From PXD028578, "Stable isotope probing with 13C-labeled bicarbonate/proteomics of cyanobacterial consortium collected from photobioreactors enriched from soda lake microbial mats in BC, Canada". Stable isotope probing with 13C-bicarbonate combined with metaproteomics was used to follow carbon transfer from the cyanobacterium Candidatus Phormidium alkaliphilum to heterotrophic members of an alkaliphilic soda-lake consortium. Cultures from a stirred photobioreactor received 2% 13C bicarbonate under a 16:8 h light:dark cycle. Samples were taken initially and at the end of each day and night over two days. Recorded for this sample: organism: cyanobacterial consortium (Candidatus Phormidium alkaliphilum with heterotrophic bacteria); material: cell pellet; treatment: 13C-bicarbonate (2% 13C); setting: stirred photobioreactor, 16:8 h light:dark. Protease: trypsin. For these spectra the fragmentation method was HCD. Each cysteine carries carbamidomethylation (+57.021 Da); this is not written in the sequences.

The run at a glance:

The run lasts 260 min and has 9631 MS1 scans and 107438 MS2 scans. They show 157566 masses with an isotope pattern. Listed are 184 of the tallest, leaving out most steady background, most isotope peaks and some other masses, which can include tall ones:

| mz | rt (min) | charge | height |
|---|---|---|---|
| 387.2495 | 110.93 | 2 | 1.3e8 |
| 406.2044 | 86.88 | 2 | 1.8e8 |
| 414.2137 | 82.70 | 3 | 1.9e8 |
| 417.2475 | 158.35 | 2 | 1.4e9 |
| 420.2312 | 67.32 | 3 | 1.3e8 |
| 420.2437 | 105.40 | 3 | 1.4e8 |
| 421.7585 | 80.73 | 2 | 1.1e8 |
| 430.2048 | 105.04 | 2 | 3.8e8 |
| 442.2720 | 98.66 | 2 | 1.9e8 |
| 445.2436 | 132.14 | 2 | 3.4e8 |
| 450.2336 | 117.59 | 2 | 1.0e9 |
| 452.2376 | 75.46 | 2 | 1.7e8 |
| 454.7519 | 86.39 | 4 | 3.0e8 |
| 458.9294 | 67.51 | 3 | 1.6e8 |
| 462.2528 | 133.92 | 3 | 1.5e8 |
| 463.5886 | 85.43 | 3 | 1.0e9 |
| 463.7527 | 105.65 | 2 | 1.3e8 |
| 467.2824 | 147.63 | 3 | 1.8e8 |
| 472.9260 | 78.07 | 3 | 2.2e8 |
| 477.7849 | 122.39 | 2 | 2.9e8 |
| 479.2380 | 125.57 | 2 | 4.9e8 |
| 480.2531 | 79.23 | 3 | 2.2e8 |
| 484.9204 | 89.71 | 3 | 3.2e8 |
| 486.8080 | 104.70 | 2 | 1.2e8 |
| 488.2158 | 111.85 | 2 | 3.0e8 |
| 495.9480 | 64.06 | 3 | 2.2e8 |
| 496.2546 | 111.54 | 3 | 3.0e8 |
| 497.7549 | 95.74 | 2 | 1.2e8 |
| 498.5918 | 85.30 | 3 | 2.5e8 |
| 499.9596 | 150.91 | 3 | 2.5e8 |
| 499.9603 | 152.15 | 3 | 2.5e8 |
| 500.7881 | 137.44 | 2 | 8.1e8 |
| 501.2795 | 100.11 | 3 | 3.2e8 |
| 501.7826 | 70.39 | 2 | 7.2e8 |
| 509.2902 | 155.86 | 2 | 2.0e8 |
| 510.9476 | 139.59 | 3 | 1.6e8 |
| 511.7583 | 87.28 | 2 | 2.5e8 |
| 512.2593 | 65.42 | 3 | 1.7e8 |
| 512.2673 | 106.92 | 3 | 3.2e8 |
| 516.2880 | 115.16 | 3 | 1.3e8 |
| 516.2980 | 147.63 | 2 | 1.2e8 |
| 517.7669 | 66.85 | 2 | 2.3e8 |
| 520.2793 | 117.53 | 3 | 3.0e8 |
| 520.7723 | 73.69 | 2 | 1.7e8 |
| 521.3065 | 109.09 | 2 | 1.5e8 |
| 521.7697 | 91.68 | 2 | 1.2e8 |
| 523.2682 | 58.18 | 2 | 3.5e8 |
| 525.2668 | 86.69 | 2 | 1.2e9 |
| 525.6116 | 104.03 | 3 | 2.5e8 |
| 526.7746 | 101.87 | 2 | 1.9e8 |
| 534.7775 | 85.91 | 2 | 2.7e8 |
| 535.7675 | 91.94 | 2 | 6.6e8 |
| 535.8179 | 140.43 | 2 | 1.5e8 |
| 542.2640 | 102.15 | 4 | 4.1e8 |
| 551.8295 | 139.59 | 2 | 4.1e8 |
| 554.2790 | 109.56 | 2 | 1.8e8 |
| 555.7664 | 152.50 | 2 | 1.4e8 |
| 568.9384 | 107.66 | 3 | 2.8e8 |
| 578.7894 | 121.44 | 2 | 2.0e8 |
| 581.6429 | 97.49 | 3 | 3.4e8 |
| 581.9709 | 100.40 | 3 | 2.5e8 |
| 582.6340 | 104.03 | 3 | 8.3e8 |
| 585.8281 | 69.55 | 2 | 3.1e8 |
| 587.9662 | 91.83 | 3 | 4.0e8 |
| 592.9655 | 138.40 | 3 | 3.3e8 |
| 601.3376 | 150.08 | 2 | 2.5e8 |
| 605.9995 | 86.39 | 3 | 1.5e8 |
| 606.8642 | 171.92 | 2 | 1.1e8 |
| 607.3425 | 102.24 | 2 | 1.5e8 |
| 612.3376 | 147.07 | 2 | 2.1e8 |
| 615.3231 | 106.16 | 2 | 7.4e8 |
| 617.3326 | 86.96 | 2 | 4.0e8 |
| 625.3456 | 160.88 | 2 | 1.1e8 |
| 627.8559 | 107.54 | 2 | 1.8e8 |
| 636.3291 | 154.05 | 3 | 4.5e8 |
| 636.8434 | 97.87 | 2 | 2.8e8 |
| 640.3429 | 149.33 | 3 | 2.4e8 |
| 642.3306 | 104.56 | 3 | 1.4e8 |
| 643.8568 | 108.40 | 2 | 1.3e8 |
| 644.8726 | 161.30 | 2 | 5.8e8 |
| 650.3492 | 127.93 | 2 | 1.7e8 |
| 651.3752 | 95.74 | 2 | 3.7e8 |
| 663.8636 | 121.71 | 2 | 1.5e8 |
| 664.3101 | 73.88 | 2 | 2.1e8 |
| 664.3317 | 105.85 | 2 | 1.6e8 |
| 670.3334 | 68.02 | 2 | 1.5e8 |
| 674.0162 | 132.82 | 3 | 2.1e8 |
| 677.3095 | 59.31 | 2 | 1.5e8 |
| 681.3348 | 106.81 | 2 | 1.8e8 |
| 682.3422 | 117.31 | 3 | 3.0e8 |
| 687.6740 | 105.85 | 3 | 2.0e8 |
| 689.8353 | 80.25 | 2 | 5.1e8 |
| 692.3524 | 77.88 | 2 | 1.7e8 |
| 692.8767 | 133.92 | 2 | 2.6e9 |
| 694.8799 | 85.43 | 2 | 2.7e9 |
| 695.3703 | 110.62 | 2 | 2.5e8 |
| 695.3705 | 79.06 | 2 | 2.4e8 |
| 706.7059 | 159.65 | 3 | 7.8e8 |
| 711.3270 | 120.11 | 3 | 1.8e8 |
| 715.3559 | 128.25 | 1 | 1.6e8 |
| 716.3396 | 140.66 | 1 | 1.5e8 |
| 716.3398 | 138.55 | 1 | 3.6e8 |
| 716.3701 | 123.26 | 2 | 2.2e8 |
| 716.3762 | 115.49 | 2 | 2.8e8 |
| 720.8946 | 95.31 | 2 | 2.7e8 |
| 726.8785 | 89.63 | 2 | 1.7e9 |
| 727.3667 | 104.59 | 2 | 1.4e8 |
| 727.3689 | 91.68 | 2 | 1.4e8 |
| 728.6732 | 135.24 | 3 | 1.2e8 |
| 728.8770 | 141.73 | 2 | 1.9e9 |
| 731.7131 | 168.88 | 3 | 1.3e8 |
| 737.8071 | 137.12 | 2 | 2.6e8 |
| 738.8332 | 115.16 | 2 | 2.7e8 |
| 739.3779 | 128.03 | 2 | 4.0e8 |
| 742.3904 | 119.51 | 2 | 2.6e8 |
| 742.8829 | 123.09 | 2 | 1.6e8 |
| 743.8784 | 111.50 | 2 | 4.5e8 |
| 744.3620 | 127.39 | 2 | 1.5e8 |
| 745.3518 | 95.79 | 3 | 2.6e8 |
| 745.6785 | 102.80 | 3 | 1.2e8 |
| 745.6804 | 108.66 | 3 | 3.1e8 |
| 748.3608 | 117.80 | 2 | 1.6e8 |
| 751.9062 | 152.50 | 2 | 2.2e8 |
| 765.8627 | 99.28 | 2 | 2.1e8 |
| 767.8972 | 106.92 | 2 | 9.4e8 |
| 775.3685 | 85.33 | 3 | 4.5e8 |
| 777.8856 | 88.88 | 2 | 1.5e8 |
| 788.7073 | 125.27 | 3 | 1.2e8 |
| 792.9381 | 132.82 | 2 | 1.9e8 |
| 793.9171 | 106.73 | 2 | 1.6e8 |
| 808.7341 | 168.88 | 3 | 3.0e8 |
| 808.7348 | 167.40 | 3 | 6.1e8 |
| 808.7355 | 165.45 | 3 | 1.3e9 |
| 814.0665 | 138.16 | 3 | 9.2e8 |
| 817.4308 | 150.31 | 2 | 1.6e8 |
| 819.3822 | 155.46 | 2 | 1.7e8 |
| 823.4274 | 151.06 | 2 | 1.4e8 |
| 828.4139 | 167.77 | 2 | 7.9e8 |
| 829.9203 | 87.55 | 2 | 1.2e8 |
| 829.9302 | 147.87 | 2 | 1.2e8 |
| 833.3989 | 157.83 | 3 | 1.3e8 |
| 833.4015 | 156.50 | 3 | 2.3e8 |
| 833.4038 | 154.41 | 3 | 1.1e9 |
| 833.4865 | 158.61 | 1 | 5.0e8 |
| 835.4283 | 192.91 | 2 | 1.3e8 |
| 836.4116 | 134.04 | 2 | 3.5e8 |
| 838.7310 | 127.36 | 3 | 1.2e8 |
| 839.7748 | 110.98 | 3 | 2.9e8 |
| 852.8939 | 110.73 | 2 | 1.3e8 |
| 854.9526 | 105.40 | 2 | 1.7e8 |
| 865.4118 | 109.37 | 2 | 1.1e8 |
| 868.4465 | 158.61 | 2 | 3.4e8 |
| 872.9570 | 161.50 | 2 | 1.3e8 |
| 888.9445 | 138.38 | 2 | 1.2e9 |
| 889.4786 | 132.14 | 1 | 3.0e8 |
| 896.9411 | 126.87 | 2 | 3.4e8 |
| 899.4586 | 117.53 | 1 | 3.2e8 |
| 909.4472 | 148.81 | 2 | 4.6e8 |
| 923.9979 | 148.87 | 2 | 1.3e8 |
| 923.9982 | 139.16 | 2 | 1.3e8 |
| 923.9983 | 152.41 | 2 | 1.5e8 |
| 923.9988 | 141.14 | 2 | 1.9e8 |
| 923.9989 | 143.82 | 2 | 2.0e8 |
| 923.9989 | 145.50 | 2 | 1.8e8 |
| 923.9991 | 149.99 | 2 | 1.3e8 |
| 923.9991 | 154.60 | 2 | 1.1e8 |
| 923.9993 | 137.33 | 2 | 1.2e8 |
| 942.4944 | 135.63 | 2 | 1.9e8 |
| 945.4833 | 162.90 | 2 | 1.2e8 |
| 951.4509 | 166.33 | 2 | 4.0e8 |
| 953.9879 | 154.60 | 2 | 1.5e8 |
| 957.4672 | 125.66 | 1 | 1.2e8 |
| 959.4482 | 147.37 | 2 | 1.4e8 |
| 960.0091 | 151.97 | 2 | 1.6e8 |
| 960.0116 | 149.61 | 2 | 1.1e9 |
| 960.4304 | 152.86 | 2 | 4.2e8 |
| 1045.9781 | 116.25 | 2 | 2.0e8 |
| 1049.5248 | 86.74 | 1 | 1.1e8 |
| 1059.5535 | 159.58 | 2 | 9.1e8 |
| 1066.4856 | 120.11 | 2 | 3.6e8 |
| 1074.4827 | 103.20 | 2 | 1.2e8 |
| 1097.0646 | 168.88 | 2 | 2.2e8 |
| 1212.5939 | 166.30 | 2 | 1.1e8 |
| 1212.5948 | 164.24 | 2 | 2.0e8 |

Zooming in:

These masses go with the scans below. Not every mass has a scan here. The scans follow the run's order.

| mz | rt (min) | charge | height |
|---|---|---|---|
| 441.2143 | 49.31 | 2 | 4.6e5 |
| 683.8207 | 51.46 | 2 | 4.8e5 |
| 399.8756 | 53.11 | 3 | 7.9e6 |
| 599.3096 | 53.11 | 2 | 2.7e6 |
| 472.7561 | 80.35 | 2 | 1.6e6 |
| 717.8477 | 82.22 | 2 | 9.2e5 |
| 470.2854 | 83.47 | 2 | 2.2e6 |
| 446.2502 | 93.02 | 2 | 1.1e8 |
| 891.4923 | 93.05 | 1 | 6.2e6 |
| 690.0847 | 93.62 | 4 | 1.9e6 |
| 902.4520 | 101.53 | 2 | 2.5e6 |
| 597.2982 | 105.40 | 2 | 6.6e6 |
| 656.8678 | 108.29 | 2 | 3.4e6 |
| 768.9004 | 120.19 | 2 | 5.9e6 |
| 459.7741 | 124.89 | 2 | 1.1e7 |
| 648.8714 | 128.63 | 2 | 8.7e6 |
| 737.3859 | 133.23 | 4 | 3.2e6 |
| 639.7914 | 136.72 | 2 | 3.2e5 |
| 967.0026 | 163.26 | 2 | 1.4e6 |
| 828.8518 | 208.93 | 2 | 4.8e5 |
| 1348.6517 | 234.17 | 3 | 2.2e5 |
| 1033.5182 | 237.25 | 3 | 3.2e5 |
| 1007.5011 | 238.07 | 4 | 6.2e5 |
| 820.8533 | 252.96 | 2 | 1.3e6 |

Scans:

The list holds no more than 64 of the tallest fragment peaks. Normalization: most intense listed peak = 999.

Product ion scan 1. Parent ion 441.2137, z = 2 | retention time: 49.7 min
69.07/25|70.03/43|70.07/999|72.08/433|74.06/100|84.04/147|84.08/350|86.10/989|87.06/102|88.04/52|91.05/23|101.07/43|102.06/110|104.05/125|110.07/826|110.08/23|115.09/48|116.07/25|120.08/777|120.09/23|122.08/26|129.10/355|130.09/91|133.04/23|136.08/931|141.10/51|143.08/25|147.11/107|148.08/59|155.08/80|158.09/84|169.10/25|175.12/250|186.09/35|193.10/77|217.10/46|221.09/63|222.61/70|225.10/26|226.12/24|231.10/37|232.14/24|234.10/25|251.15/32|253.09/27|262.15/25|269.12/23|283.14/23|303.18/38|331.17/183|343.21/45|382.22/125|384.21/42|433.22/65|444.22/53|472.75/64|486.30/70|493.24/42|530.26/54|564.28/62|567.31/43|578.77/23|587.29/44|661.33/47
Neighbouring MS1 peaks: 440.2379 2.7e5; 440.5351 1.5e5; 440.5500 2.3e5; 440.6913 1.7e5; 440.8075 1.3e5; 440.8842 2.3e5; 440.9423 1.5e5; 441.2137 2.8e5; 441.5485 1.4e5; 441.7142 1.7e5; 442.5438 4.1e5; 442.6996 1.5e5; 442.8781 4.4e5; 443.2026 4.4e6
Matches:
1) YGPANMTK (secure, 99%)
Annotated peaks: 70.07 = P immonium; 74.06 = T immonium; 84.08 = K-NH3 immonium; 87.06 = N immonium; 104.05 = M immonium; 129.10 = y(1)-H2O; 130.09 = y(1)-NH3; 136.08 = Y immonium; 147.11 = y(1); 193.10 = a(2); 221.09 = b(2); 226.12 = internal GPA; 283.14 = internal PAN; 331.17 = y(6)^2; 493.24 = y(4); 564.28 = y(5); 661.33 = y(6)

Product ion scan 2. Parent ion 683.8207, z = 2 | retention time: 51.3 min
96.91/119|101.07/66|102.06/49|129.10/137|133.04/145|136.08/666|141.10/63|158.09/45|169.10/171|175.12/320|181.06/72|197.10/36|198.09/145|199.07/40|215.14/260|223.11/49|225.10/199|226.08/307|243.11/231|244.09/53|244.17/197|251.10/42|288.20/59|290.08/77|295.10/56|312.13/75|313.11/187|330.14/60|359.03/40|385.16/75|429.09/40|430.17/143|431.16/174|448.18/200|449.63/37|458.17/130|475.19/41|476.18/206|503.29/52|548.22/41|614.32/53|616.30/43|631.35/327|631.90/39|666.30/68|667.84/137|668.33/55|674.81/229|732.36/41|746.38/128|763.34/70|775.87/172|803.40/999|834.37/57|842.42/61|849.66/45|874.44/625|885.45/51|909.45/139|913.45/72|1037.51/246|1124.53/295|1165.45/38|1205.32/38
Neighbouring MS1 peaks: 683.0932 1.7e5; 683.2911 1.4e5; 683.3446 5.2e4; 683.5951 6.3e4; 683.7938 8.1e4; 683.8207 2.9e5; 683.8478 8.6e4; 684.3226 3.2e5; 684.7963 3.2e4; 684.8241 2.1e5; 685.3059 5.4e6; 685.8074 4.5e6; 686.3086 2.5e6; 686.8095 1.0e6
Matches:
1) QNSYAGDQSQLR (secure, 99%)
Annotated peaks: 101.07 = a(1); 136.08 = Y immonium; 158.09 = y(1)-NH3; 175.12 = y(1); 223.11 = internal SY-CO; 225.10 = b(2)-H2O; 226.08 = b(2)-NH3; 243.11 = b(2); 244.09 = internal DQ; 251.10 = internal SY; 288.20 = y(2); 312.13 = b(3)-H2O; 313.11 = b(3)-NH3; 330.14 = b(3); 475.19 = b(4)-H2O; 476.18 = b(4)-NH3; 614.32 = y(5)-NH3; 631.35 = y(5); 674.81 = parent-H2O^2; 746.38 = y(6); 803.40 = y(7); 874.44 = y(8); 1037.51 = y(9); 1124.53 = y(10)

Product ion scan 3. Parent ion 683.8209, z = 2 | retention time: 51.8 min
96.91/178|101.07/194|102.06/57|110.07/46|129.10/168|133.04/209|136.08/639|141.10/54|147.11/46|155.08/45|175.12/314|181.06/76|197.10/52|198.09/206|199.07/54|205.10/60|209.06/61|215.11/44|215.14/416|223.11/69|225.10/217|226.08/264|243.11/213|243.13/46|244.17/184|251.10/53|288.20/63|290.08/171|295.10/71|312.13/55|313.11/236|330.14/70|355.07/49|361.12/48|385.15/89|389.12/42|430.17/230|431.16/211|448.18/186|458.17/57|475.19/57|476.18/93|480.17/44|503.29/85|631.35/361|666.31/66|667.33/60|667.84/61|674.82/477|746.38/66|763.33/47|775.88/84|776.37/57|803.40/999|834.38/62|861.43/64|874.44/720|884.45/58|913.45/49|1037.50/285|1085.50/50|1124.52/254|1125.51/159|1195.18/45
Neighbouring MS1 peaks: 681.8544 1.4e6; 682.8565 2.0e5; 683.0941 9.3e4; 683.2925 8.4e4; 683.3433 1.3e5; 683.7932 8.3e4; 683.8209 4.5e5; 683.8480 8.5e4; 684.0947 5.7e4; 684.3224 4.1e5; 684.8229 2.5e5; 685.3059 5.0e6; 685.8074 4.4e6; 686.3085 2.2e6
The same precursor as scan 2. Shared peaks include scan 2's b(3), y(1), y(2), y(5), y(6), y(7), y(8) and y(9).
Matches:
1) QNSYAGDQSQLR (secure, 99%)
Annotated peaks: 101.07 = a(1); 136.08 = Y immonium; 175.12 = y(1); 215.11 = a(2); 223.11 = internal SY-CO; 225.10 = b(2)-H2O; 226.08 = b(2)-NH3; 243.11 = b(2); 251.10 = internal SY; 288.20 = y(2); 312.13 = b(3)-H2O; 313.11 = b(3)-NH3; 330.14 = b(3); 475.19 = b(4)-H2O; 476.18 = b(4)-NH3; 503.29 = y(4); 631.35 = y(5); 674.82 = parent-H2O^2; 746.38 = y(6); 803.40 = y(7); 874.44 = y(8); 1037.50 = y(9)

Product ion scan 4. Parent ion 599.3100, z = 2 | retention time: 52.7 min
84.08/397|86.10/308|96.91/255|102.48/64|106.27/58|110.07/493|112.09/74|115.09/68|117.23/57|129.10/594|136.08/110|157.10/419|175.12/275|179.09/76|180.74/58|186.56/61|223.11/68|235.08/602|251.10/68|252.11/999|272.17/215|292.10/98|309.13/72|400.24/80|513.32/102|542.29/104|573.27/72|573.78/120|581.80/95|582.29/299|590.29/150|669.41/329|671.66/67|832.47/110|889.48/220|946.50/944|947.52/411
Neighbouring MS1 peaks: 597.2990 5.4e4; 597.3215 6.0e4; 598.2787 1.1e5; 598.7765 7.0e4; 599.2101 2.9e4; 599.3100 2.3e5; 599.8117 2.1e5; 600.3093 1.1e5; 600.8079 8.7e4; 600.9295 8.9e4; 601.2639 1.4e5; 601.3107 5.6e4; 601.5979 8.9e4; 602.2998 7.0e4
Matches:
1) NHGGYGVIQPR (secure, 99%)
Annotated peaks: 86.10 = L/I immonium; 110.07 = H immonium; 112.09 = R-NH3 immonium; 129.10 = internal GV-CO; 136.08 = Y immonium; 157.10 = internal GV; 175.12 = y(1); 235.08 = b(2)-NH3; 252.11 = b(2); 272.17 = y(2); 292.10 = b(3)-NH3; 309.13 = b(3); 400.24 = y(3); 513.32 = y(4); 542.29 = y(10)^2; 669.41 = y(6); 832.47 = y(7); 889.48 = y(8); 946.50 = y(9)

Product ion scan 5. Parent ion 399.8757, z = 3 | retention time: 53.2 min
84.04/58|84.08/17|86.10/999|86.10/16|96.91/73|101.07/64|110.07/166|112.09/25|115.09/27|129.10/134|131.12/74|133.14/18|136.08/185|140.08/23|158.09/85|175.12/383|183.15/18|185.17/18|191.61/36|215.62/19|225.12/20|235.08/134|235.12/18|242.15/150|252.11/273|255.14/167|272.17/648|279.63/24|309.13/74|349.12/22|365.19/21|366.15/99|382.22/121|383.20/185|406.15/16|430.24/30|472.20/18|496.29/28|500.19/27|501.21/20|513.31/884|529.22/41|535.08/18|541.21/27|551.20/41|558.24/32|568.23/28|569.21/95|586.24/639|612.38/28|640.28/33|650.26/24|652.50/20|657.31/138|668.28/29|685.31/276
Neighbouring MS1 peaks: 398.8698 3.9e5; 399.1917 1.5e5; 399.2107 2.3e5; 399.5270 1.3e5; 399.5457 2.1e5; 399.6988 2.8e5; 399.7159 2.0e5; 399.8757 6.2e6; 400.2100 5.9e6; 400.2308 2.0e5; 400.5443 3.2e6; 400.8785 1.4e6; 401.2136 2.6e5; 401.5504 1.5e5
The same neutral mass as scan 4, at another charge. The peaks in common include that scan's b(2), b(3), y(1), y(2) and y(4).
Matches:
1) NHGGYGVIQPR (secure, 99%)
Annotated peaks: 84.04 = Q-NH3 immonium; 86.10 = L/I immonium; 101.07 = Q immonium; 110.07 = H immonium; 112.09 = R-NH3 immonium; 136.08 = Y immonium; 158.09 = y(1)-NH3; 175.12 = y(1); 235.08 = b(2)-NH3; 242.15 = internal IQ; 252.11 = b(2); 255.14 = y(2)-NH3; 272.17 = y(2); 309.13 = b(3); 349.12 = b(4)-NH3; 366.15 = b(4); 382.22 = y(3)-H2O; 383.20 = y(3)-NH3; 496.29 = y(4)-NH3; 513.31 = y(4); 529.22 = b(5); 558.24 = a(6); 568.23 = b(6)-H2O; 569.21 = b(6)-NH3; 586.24 = b(6); 612.38 = y(5); 657.31 = a(7); 668.28 = b(7)-NH3; 685.31 = b(7)

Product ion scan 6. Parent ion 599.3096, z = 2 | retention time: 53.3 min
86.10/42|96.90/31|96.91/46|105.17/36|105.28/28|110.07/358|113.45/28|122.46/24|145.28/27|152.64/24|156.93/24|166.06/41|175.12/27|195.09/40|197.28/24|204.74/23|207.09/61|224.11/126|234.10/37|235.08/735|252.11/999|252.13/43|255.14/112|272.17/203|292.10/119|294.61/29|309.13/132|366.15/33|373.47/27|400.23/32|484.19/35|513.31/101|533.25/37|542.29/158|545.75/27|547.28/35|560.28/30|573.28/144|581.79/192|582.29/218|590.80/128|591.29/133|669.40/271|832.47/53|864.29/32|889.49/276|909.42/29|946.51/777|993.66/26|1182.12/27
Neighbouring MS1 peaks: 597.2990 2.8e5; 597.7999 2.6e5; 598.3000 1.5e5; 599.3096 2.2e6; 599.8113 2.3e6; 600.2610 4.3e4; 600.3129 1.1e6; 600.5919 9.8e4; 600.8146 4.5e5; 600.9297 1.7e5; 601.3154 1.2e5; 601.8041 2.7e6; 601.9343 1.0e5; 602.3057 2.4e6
Same neutral mass as scan 5, in a different charge state and at about the same time. Shared peaks include that scan's b(2), b(3), b(4), y(1), y(2) and y(4).
Matches:
1) NHGGYGVIQPR (secure, 99%)
Annotated peaks: 86.10 = L/I immonium; 110.07 = H immonium; 175.12 = y(1); 195.09 = internal HG; 224.11 = a(2); 234.10 = b(2)-H2O; 235.08 = b(2)-NH3; 252.11 = b(2); 255.14 = y(2)-NH3; 272.17 = y(2); 292.10 = b(3)-NH3; 309.13 = b(3); 366.15 = b(4); 400.23 = y(3); 513.31 = y(4); 542.29 = y(10)^2; 590.80 = parent-NH3^2; 669.40 = y(6); 832.47 = y(7); 889.49 = y(8); 909.42 = b(9)-NH3; 946.51 = y(9)

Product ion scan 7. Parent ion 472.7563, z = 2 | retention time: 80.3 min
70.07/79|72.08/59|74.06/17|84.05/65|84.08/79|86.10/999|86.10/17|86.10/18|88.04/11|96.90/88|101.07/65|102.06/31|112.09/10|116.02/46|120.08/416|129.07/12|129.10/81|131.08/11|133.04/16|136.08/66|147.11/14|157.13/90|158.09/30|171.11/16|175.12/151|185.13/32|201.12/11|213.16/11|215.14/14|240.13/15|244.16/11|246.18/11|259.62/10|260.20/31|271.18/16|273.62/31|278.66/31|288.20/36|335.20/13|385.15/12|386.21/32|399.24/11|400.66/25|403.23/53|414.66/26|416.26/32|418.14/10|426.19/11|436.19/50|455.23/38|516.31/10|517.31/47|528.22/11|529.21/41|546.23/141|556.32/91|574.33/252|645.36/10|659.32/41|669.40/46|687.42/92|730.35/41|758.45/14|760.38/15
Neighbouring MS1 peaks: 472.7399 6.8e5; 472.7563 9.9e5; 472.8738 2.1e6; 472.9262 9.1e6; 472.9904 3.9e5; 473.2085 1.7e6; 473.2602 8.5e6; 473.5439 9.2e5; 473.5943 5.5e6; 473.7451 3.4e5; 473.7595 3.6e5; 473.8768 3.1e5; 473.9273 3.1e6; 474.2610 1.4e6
Matches:
1) LADELVER (secure, 98%)
Annotated peaks: 72.08 = V immonium; 84.05 = E-H2O immonium; 86.10 = L/I immonium; 88.04 = D immonium; 102.06 = E immonium; 112.09 = R-NH3 immonium; 157.13 = a(2); 158.09 = y(1)-NH3; 175.12 = y(1); 185.13 = b(2); 386.21 = y(3)-NH3; 403.23 = y(3); 516.31 = y(4); 645.36 = y(5); 760.38 = y(6)
Likely co-fragmented peptide: KEQCLALGTQLR/3 at m/z 472.93, with 288.20 = y(2); 416.26 = y(3); 517.31 = y(4); 546.23 = b(4); 574.33 = y(5); 659.32 = b(5); 687.42 = y(6); 730.35 = b(6); 758.45 = y(7)

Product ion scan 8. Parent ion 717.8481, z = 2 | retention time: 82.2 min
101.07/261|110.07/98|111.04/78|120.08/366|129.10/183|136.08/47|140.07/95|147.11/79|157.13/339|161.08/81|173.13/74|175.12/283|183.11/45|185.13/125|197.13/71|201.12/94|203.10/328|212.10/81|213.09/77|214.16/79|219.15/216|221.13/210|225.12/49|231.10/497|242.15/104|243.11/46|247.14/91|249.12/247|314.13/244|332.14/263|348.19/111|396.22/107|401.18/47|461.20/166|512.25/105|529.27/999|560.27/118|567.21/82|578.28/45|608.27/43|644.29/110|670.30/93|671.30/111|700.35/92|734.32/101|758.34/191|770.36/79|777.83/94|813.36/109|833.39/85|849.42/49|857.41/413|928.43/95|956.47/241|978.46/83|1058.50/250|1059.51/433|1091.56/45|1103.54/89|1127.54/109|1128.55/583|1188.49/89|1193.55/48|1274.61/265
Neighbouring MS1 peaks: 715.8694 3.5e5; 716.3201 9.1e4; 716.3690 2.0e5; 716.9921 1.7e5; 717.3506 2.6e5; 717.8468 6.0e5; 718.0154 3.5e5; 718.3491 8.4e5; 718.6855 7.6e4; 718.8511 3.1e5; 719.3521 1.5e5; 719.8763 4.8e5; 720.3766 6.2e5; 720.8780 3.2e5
Matches: not identified

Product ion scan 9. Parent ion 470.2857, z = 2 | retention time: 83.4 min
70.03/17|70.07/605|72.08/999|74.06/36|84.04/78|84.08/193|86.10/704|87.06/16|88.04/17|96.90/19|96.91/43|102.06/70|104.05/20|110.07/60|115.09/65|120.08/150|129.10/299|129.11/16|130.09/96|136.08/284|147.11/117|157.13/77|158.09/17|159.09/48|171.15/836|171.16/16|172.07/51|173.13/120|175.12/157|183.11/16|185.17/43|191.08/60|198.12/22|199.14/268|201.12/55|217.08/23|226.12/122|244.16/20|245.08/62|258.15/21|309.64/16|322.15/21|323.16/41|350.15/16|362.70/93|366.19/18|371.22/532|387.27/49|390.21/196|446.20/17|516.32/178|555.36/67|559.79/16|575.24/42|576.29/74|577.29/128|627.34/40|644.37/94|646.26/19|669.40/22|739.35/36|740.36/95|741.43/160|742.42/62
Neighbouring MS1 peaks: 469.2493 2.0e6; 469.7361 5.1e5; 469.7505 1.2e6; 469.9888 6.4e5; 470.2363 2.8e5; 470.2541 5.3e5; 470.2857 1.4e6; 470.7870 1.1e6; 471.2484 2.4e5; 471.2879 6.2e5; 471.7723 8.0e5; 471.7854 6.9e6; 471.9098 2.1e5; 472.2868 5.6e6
Matches:
1) VVPQELVR (secure, 99%)
Annotated peaks: 70.07 = P immonium; 72.08 = V immonium; 84.04 = E-H2O immonium; 86.10 = L/I immonium; 102.06 = E immonium; 129.11 = R immonium; 158.09 = y(1)-NH3; 171.15 = a(2); 175.12 = y(1); 198.12 = internal PQ-CO; 199.14 = b(2); 226.12 = internal PQ; 362.70 = y(6)-NH3^2; 371.22 = y(6)^2; 387.27 = y(3); 516.32 = y(4); 627.34 = y(5)-NH3; 644.37 = y(5); 741.43 = y(6)

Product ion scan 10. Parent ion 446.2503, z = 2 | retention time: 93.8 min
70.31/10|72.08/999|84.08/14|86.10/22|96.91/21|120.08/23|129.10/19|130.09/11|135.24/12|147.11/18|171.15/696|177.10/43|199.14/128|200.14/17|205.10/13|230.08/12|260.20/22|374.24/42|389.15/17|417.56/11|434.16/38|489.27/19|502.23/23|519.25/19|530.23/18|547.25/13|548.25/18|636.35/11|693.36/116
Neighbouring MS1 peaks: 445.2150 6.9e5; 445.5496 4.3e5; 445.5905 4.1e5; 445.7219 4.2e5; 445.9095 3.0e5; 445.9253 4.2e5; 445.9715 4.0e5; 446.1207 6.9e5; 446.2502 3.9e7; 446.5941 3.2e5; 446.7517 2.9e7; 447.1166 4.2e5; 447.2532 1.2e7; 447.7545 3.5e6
Matches:
1) VVGFDNIK (secure, 99%)
Annotated peaks: 72.08 = V immonium; 84.08 = K-NH3 immonium; 86.10 = L/I immonium; 120.08 = F immonium; 129.10 = y(1)-H2O; 130.09 = y(1)-NH3; 147.11 = y(1); 171.15 = a(2); 177.10 = internal GF-CO; 199.14 = b(2); 205.10 = internal GF; 230.08 = internal DN; 260.20 = y(2); 374.24 = y(3); 434.16 = internal GFDN; 489.27 = y(4); 693.36 = y(6)

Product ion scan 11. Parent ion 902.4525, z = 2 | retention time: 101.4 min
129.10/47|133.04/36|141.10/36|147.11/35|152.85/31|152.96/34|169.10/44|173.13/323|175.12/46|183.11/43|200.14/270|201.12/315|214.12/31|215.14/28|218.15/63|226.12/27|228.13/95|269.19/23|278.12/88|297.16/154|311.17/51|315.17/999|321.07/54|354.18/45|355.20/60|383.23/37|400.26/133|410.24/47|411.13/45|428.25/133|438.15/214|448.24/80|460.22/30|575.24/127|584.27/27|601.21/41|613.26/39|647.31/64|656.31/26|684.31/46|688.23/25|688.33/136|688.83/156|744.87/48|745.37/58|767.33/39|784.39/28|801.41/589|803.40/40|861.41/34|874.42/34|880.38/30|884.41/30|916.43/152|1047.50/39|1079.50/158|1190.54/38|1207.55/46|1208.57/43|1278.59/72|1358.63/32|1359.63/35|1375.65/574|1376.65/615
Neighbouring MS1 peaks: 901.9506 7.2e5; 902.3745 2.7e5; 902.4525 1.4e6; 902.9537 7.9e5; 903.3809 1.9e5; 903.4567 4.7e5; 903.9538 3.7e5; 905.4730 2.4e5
Matches:
1) TVNLPAQYDPQQTEAK at M+1 (secure, 99%)
Annotated peaks: 129.10 = y(1)-H2O; 141.10 = internal PA-CO; 147.11 = y(1); 169.10 = internal PA; 173.13 = a(2); 183.11 = b(2)-H2O; 200.14 = y(2)-H2O; 201.12 = b(2); 214.12 = internal VN; 218.15 = y(2); 226.12 = internal PQ; 228.13 = internal NL; 297.16 = b(3)-H2O; 315.17 = b(3); 354.18 = internal PQQ; 400.26 = a(4); 410.24 = b(4)-H2O; 428.25 = b(4); 448.24 = y(4); 460.22 = internal PAQY; 575.24 = internal PAQYD; 584.27 = internal PQQTE; 744.87 = y(13)^2; 745.37 = y(13)^2 13C; 801.41 = y(7); 916.43 = y(8); 1079.50 = y(9); 1190.54 = y(10)-NH3; 1207.55 = y(10); 1278.59 = y(11); 1358.63 = y(12)-NH3; 1359.63 = y(12)-NH3 13C; 1375.65 = y(12); 1376.65 = y(12) 13C

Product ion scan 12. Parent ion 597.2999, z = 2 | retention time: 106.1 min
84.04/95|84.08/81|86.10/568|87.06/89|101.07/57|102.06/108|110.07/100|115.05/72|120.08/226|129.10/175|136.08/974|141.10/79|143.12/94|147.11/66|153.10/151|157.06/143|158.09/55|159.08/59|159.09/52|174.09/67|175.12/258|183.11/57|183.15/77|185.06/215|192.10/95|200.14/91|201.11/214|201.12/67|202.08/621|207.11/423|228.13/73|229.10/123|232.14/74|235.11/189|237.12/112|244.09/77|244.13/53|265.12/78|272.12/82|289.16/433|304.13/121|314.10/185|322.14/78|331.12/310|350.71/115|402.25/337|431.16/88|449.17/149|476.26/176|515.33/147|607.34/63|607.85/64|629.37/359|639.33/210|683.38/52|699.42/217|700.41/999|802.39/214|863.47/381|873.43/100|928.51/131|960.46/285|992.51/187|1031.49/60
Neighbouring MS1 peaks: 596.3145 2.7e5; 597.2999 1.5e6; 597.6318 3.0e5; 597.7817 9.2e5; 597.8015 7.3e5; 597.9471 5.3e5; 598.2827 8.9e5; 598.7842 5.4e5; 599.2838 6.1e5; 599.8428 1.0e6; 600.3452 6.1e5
Matches:
1) SNEYANLLGGR (favoured, 80%)
2) SNEYANLIGGR (outside chance, 20%)
These differ only by I and L, which have the same mass.
Annotated peaks for the leading candidate: 84.04 = E-H2O immonium; 86.10 = L/I immonium; 87.06 = N immonium; 102.06 = E immonium; 115.05 = internal GG; 136.08 = Y immonium; 158.09 = y(1)-NH3; 174.09 = a(2); 175.12 = y(1); 185.06 = b(2)-NH3; 200.14 = internal NL-CO; 202.08 = b(2); 228.13 = internal NL; 232.14 = y(2); 244.09 = internal NE; 289.16 = y(3); 314.10 = b(3)-NH3; 331.12 = b(3); 350.71 = y(7)^2; 402.25 = y(4); 515.33 = y(5); 629.37 = y(6); 683.38 = y(7)-NH3; 700.41 = y(7); 863.47 = y(8); 992.51 = y(9)
Likely co-fragmented peptide: YASAYYGPFR/2 at m/z 597.78, with 235.11 = b(2); 322.14 = b(3); 476.26 = y(4); 639.33 = y(5); 802.39 = y(6); 873.43 = y(7); 960.46 = y(8); 1031.49 = y(9)

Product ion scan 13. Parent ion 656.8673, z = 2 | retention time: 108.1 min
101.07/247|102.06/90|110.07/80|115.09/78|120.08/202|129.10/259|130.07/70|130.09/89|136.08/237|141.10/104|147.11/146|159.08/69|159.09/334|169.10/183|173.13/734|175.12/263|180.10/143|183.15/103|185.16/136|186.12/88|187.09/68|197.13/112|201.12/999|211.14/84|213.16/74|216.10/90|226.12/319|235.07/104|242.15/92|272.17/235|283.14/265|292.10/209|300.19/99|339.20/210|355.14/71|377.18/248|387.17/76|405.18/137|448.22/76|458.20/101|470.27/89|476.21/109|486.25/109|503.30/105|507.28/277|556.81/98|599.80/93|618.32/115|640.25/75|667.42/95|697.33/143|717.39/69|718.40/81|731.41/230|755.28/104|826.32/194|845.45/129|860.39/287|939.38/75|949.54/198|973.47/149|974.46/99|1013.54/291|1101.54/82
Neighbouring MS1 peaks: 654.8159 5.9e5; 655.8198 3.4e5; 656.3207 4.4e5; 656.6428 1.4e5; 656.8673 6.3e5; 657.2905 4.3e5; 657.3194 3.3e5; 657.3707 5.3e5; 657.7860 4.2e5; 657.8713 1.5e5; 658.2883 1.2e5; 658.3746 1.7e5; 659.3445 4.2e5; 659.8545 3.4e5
Matches:
1) TVVPANPLVQM[Oxidation]K (probable, 90%)
Annotated peaks: 101.07 = Q immonium; 129.10 = y(1)-H2O; 130.09 = y(1)-NH3; 147.11 = y(1); 173.13 = a(2); 201.12 = b(2); 283.14 = internal PAN; 300.19 = b(3); 405.18 = y(3)-NH3; 507.28 = y(9)^2; 556.81 = y(10)^2; 667.42 = y(6)-CH4SO; 731.41 = y(6); 845.45 = y(7); 949.54 = y(9)-CH4SO; 1013.54 = y(9)

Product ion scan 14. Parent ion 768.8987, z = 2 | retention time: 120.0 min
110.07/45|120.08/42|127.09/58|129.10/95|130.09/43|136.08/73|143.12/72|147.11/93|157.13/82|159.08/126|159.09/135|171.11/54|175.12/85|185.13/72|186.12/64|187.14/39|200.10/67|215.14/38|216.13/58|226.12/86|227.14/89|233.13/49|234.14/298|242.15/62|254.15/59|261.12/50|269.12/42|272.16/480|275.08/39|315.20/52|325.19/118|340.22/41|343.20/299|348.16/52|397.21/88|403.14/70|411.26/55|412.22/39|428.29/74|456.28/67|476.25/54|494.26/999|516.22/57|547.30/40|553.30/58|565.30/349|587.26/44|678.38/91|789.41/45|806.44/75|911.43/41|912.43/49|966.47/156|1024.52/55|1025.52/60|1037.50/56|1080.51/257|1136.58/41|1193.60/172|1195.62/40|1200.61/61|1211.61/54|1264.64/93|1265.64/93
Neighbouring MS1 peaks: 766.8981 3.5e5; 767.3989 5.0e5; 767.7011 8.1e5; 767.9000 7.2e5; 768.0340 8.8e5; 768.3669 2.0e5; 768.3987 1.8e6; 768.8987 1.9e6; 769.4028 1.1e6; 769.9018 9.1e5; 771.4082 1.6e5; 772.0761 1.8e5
Matches:
1) TGLALNCQIAPYSK at M+1 (secure, 99%)
Annotated peaks: 129.10 = y(1)-H2O; 130.09 = y(1)-NH3; 136.08 = Y immonium; 143.12 = internal GL-CO; 147.11 = y(1); 157.13 = internal LA-CO; 159.08 = b(2); 171.11 = internal GL; 185.13 = internal LA; 216.13 = y(2)-H2O; 233.13 = internal PY-CO; 234.14 = y(2); 242.15 = internal QI; 254.15 = b(3)-H2O; 261.12 = internal PY; 272.16 = b(3); 275.08 = internal NC; 315.20 = a(4); 325.19 = b(4)-H2O; 343.20 = b(4); 348.16 = internal PYS; 397.21 = y(3); 403.14 = internal NCQ; 428.29 = a(5); 456.28 = b(5); 476.25 = y(4)-H2O; 494.26 = y(4); 516.22 = internal LNCQ; 553.30 = b(6)-NH3; 565.30 = y(5); 678.38 = y(6); 789.41 = y(7)-NH3; 806.44 = y(7); 966.47 = y(8); 1024.52 = b(10)-H2O; 1025.52 = b(10)-H2O 13C; 1080.51 = y(9); 1193.60 = y(10); 1264.64 = y(11); 1265.64 = y(11) 13C

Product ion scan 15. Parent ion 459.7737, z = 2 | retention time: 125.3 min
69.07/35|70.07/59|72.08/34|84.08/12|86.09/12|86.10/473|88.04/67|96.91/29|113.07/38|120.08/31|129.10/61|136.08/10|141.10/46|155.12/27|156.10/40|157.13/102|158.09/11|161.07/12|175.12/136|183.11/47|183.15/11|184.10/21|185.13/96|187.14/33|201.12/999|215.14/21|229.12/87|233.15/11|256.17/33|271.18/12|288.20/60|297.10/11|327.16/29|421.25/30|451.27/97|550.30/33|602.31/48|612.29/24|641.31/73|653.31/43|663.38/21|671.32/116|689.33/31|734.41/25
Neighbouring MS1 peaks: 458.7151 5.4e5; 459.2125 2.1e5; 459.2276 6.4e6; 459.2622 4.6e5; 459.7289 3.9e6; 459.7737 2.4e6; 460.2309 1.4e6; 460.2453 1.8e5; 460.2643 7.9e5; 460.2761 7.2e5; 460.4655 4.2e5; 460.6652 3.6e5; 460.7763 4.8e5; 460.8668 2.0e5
Matches:
1) ALALFDLR (favoured, 75%)
Annotated peaks: 86.10 = L/I immonium; 88.04 = D immonium; 120.08 = F immonium; 157.13 = a(2); 158.09 = y(1)-NH3; 175.12 = y(1); 185.13 = b(2); 256.17 = b(3); 271.18 = y(2)-NH3; 288.20 = y(2); 550.30 = y(4); 663.38 = y(5); 734.41 = y(6)

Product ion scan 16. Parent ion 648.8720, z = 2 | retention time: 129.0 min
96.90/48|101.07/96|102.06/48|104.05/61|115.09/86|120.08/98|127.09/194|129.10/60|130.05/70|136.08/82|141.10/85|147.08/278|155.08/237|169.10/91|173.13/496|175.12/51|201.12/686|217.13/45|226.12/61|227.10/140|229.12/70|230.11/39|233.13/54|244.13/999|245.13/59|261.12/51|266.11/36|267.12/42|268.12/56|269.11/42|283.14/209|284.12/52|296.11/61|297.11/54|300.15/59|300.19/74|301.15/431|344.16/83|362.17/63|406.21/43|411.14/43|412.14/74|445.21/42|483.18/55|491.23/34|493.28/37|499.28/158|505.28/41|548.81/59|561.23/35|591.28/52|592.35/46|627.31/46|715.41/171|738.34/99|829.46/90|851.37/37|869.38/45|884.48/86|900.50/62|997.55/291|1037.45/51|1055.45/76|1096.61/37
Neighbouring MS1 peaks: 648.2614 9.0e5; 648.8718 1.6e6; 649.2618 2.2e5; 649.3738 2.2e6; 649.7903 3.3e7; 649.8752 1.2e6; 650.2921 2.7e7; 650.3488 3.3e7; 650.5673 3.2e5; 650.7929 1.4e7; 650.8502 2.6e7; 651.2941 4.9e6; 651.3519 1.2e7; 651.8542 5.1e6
Compared with scan 13, the neutral mass is about 15.99 Da lighter. Recurring here: that scan's b(2) and b(3). Shifted by that mass, divided by the ion's charge: scan 13's y(6) to 715.41, y(7) to 829.46, y(9) to 997.55, y(9)^2 to 499.28, y(10)^2 to 548.81.
Matches:
1) TVVPANPLVQMK (secure, 99%)
Annotated peaks: 101.07 = Q immonium; 104.05 = M immonium; 129.10 = y(1)-H2O; 173.13 = a(2); 201.12 = b(2); 283.14 = internal PAN; 300.19 = b(3); 406.21 = y(3); 493.28 = internal PANPL; 499.28 = y(9)^2; 505.28 = y(4); 548.81 = y(10)^2; 715.41 = y(6); 829.46 = y(7); 900.50 = y(8); 997.55 = y(9); 1096.61 = y(10)

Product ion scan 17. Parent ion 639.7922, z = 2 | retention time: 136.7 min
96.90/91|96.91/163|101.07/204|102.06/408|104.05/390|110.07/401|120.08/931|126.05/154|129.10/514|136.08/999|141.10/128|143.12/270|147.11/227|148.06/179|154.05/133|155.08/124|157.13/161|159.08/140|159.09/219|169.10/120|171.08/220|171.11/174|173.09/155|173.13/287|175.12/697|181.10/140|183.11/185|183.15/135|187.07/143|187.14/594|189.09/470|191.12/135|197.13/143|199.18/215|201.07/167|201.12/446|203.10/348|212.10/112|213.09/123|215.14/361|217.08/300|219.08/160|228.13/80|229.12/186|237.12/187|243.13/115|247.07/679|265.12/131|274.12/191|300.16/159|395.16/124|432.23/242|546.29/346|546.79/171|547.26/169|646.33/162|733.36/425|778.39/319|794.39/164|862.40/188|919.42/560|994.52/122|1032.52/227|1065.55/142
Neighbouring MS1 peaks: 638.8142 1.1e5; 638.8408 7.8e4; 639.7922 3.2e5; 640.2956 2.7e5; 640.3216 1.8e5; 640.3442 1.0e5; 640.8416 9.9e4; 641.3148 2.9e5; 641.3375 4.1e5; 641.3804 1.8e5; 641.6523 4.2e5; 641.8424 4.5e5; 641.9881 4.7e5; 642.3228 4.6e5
Matches:
1) MDLGESVDWAR (secure, 99%)
Annotated peaks: 102.06 = E immonium; 104.05 = M immonium; 159.09 = W immonium; 175.12 = y(1); 219.08 = a(2); 247.07 = b(2); 300.16 = internal LGE; 432.23 = y(3); 547.26 = y(4); 646.33 = y(5); 733.36 = y(6); 862.40 = y(7); 919.42 = y(8); 1032.52 = y(9)

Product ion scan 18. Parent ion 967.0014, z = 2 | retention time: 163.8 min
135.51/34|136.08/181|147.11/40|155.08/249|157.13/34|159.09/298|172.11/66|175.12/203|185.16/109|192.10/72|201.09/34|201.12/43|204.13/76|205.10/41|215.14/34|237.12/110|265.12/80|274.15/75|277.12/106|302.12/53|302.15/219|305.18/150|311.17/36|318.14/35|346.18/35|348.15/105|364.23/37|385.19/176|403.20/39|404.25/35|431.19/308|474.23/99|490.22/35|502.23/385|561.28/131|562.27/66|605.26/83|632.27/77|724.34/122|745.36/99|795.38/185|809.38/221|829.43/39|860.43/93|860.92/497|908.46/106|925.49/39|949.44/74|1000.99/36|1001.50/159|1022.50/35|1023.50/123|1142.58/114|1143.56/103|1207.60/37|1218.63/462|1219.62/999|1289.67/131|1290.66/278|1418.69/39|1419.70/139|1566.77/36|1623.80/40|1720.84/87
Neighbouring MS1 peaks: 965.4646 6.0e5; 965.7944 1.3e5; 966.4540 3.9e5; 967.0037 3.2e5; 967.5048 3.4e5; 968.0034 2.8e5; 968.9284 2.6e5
Matches:
1) LVPGFEAPVN[Deamidated]LAYSQGNR (probable, 85%)
Annotated peaks: 136.08 = Y immonium; 155.08 = internal PG; 175.12 = y(1); 185.16 = a(2); 201.09 = internal EA; 205.10 = internal GF; 277.12 = internal FE; 302.15 = internal PGF; 346.18 = y(3); 348.15 = internal FEA; 431.19 = internal PGFE; 474.23 = y(4); 502.23 = internal PGFEA; 561.28 = y(5); 724.34 = y(6); 795.38 = y(7); 860.92 = y(16)^2; 908.46 = y(8); 1023.50 = y(9); 1219.62 = y(11); 1290.66 = y(12); 1419.70 = y(13); 1566.77 = y(14); 1623.80 = y(15); 1720.84 = y(16)

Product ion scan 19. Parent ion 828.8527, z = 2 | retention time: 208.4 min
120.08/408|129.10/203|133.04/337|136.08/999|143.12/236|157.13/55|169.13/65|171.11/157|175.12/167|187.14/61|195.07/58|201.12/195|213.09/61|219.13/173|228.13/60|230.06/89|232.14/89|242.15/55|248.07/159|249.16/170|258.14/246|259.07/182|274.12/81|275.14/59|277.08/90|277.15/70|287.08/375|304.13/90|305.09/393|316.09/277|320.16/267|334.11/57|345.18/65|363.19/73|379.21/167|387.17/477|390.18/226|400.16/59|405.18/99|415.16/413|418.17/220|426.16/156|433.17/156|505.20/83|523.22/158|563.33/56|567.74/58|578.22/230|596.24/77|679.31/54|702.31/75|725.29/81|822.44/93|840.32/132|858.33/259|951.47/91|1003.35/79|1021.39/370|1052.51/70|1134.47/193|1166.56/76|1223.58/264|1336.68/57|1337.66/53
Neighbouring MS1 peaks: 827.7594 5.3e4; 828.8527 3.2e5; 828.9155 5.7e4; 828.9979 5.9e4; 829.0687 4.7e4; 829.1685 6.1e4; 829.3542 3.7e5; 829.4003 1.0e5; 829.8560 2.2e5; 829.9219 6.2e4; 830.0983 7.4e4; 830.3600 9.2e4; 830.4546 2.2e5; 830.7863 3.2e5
Matches:
1) EM[Oxidation]GVYFDYICSGLS (secure, 99%)
Annotated peaks: 120.08 = F immonium; 133.04 = C(cam) immonium; 136.08 = Y immonium; 143.12 = internal GL-CO; 171.11 = internal GL; 201.12 = y(2)-H2O; 213.09 = b(2)-CH4SO; 219.13 = y(2); 230.06 = internal CS-H2O; 248.07 = internal CS; 249.16 = internal YI-CO; 258.14 = y(3)-H2O; 259.07 = b(2)-H2O; 274.12 = internal IC; 277.08 = b(2); 277.15 = internal YI; 287.08 = internal CSG-H2O; 304.13 = internal M[Oxidation]GV; 305.09 = internal CSG; 316.09 = b(3)-H2O; 320.16 = internal GVY; 334.11 = b(3); 345.18 = y(4)-H2O; 363.19 = y(4); 405.18 = a(4); 415.16 = b(4)-H2O; 418.17 = internal ICSG; 426.16 = internal YFD; 433.17 = b(4); 505.20 = y(5)-H2O; 523.22 = y(5); 578.22 = b(5)-H2O; 596.24 = b(5); 679.31 = b(6)-CH4SO; 725.29 = b(6)-H2O; 840.32 = b(7)-H2O; 858.33 = b(7); 1021.39 = b(8); 1134.47 = b(9)

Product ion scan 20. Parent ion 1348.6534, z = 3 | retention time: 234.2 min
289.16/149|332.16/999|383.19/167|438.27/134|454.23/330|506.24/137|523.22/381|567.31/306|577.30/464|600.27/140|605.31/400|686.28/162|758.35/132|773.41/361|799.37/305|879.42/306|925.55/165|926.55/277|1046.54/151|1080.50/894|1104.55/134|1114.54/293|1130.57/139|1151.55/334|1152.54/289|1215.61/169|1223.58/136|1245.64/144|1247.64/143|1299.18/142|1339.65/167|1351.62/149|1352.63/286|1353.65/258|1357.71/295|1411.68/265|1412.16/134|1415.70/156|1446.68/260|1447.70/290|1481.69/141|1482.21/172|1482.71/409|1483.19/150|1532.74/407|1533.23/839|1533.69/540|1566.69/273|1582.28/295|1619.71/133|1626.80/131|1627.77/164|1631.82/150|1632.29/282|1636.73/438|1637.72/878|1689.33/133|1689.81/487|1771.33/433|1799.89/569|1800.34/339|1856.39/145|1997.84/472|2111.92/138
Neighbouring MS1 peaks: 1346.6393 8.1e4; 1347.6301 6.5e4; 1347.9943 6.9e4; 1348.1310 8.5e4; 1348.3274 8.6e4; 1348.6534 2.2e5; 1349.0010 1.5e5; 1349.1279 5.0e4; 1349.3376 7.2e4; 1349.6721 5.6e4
Matches:
1) LAM[Oxidation]IGYDVVTAADGEEALDTFRDSQ[Deamidated]PDLVVLDVMMPK at M+2 (favoured, 80%)
Annotated peaks: 332.16 = b(3); 438.27 = b(5)-CH4SO; 506.24 = y(4); 605.31 = y(5); 879.42 = b(8); 1046.54 = y(18)^2; 1353.65 = y(24)^2; 1446.68 = y(26)^2; 1482.21 = y(27)^2; 1482.71 = y(27)^2 13C; 1532.74 = y(28)^2; 1533.23 = y(28)^2 13C; 1582.28 = y(29)^2; 1631.82 = y(30)^2; 1689.33 = y(31)^2

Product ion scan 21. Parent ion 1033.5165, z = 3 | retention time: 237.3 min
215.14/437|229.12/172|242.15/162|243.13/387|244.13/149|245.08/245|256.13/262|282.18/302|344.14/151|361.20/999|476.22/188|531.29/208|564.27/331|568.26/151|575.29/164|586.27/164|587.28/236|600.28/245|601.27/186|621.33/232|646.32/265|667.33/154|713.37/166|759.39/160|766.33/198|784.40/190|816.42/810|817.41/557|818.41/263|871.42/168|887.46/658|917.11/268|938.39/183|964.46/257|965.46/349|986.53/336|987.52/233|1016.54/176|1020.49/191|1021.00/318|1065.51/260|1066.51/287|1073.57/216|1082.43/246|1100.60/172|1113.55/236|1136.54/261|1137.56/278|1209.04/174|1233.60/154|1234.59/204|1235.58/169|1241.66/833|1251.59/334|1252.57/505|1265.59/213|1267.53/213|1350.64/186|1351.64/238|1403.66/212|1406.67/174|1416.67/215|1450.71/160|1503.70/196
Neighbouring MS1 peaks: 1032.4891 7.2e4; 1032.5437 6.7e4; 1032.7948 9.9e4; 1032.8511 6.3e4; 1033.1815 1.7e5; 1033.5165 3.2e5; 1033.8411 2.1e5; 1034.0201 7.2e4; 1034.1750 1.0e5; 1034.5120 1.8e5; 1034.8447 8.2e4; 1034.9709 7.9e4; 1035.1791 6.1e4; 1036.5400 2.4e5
Matches:
1) ELVDEVWQIIDKNYVDATFNQVDWR at M+3 (favoured, 80%)
2) ELVDEVWQIIDKN[Deamidated]YVDATFNQVDWR at M+2 (outside chance, 10%)
Deamidation and a 13C precursor both add about 1 Da.
Annotated peaks for the leading candidate: 215.14 = a(2); 243.13 = b(2); 344.14 = internal VDE; 361.20 = y(2); 476.22 = y(3); 568.26 = b(5)-H2O; 575.29 = y(4); 586.27 = b(5); 667.33 = b(6)-H2O; 871.42 = b(7); 964.46 = y(7); 965.46 = y(7) 13C; 1065.51 = y(8); 1066.51 = y(8) 13C; 1136.54 = y(9); 1137.56 = y(9) 13C; 1251.59 = y(10); 1350.64 = y(11); 1351.64 = y(11) 13C

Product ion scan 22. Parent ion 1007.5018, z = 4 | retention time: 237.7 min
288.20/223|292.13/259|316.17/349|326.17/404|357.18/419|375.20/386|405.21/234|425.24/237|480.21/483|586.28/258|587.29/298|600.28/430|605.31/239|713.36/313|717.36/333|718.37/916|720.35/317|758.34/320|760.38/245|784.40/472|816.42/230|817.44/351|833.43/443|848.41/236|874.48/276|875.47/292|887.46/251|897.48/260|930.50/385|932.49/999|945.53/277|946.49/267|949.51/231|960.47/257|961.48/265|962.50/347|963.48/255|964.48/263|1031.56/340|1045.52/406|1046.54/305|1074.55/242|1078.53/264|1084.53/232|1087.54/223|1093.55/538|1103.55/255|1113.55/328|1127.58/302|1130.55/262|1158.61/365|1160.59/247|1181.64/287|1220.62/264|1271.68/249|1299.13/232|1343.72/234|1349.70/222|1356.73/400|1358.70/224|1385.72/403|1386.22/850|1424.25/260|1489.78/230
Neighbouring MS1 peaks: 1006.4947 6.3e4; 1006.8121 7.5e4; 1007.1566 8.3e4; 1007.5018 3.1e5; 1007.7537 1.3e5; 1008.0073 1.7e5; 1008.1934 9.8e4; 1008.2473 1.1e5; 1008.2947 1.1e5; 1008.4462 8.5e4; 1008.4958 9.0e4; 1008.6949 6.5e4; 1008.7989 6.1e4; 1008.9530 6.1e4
Matches:
1) LAMIGYDVVTAADGEEALDTFRDSQPDLVVLDVMMPK at M+2 (probable, 85%)
Annotated peaks: 316.17 = b(3); 326.17 = internal PDL; 375.20 = y(3); 425.24 = internal PDLV; 605.31 = y(5); 720.35 = y(6); 833.43 = y(7); 932.49 = y(8); 962.50 = b(9); 964.48 = y(26)^3; 1031.56 = y(9); 1045.52 = b(10)-H2O; 1103.55 = y(19)^2; 1356.73 = y(12)

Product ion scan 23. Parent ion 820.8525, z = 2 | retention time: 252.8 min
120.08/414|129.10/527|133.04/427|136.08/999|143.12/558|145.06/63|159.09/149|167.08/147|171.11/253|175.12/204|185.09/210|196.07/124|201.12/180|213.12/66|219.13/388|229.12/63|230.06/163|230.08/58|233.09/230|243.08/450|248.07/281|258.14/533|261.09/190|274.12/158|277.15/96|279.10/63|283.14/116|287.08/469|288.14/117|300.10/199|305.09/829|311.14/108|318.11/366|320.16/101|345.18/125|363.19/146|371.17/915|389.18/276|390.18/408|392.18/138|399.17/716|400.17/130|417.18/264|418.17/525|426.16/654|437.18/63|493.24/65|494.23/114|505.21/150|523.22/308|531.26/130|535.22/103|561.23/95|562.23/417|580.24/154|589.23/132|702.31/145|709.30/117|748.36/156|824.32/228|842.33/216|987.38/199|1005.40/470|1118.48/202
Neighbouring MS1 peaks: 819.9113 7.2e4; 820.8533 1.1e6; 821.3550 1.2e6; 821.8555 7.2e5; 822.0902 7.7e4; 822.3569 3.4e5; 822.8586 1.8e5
Against scan 19, the neutral mass is about 16.00 Da lighter. Recurring here: scan 19's y(2), y(4) and y(5). Moved by the same mass: scan 19's b(2) to 261.09, b(3) to 318.11, b(4) to 417.18, b(5) to 580.24, b(7) to 842.33.
Matches:
1) EMGVYFDYICSGLS (secure, 99%)
Annotated peaks: 120.08 = F immonium; 133.04 = C(cam) immonium; 136.08 = Y immonium; 143.12 = internal GL-CO; 145.06 = internal SG; 171.11 = internal GL; 201.12 = y(2)-H2O; 219.13 = y(2); 230.06 = internal CS-H2O; 233.09 = a(2); 243.08 = b(2)-H2O; 248.07 = internal CS; 258.14 = y(3)-H2O; 261.09 = b(2); 274.12 = internal IC; 277.15 = internal YI; 279.10 = internal DY; 283.14 = internal YF-CO; 287.08 = internal CSG-H2O; 288.14 = internal MGV; 300.10 = b(3)-H2O; 305.09 = internal CSG; 311.14 = internal YF; 318.11 = b(3); 320.16 = internal GVY; 345.18 = y(4)-H2O; 363.19 = y(4); 389.18 = a(4); 392.18 = internal DYI; 399.17 = b(4)-H2O; 417.18 = b(4); 418.17 = internal ICSG; 426.16 = internal YFD; 437.18 = internal YIC; 505.21 = y(5)-H2O; 523.22 = y(5); 562.23 = b(5)-H2O; 580.24 = b(5); 589.23 = internal YFDY; 709.30 = b(6)-H2O; 824.32 = b(7)-H2O; 842.33 = b(7); 987.38 = b(8)-H2O; 1005.40 = b(8); 1118.48 = b(9)

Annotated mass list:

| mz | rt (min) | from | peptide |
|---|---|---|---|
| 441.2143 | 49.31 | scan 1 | YGPANMTK |
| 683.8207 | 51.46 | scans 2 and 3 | QNSYAGDQSQLR |
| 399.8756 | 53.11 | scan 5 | NHGGYGVIQPR |
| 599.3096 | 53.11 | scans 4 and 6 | NHGGYGVIQPR |
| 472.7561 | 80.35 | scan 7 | LADELVER |
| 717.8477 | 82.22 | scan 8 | not assigned |
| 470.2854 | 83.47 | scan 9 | VVPQELVR |
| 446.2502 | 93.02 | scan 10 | VVGFDNIK |
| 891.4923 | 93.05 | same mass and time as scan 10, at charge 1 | VVGFDNIK |
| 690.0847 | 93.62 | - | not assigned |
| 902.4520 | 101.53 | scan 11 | TVNLPAQYDPQQTEAK at M+1 |
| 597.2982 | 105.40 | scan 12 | SNEYANLLGGR (I or L uncertain) |
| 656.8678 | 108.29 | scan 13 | TVVPANPLVQM[Oxidation]K |
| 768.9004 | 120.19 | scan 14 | TGLALNCQIAPYSK at M+1 |
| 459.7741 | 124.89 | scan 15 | ALALFDLR (uncertain) |
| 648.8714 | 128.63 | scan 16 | TVVPANPLVQMK |
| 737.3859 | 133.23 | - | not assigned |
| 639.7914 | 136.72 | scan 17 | MDLGESVDWAR |
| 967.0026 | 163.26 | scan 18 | LVPGFEAPVN[Deamidated]LAYSQGNR |
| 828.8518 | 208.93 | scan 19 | EM[Oxidation]GVYFDYICSGLS |
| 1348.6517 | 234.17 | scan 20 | LAM[Oxidation]IGYDVVTAADGEEALDTFRDSQ[Deamidated]PDLVVLDVMMPK at M+2 (uncertain) |
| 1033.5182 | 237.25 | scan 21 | ELVDEVWQIIDKNYVDATFNQVDWR at M+3 (uncertain) |
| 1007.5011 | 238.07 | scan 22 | LAMIGYDVVTAADGEEALDTFRDSQPDLVVLDVMMPK at M+2 |
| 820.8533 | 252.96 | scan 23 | EMGVYFDYICSGLS |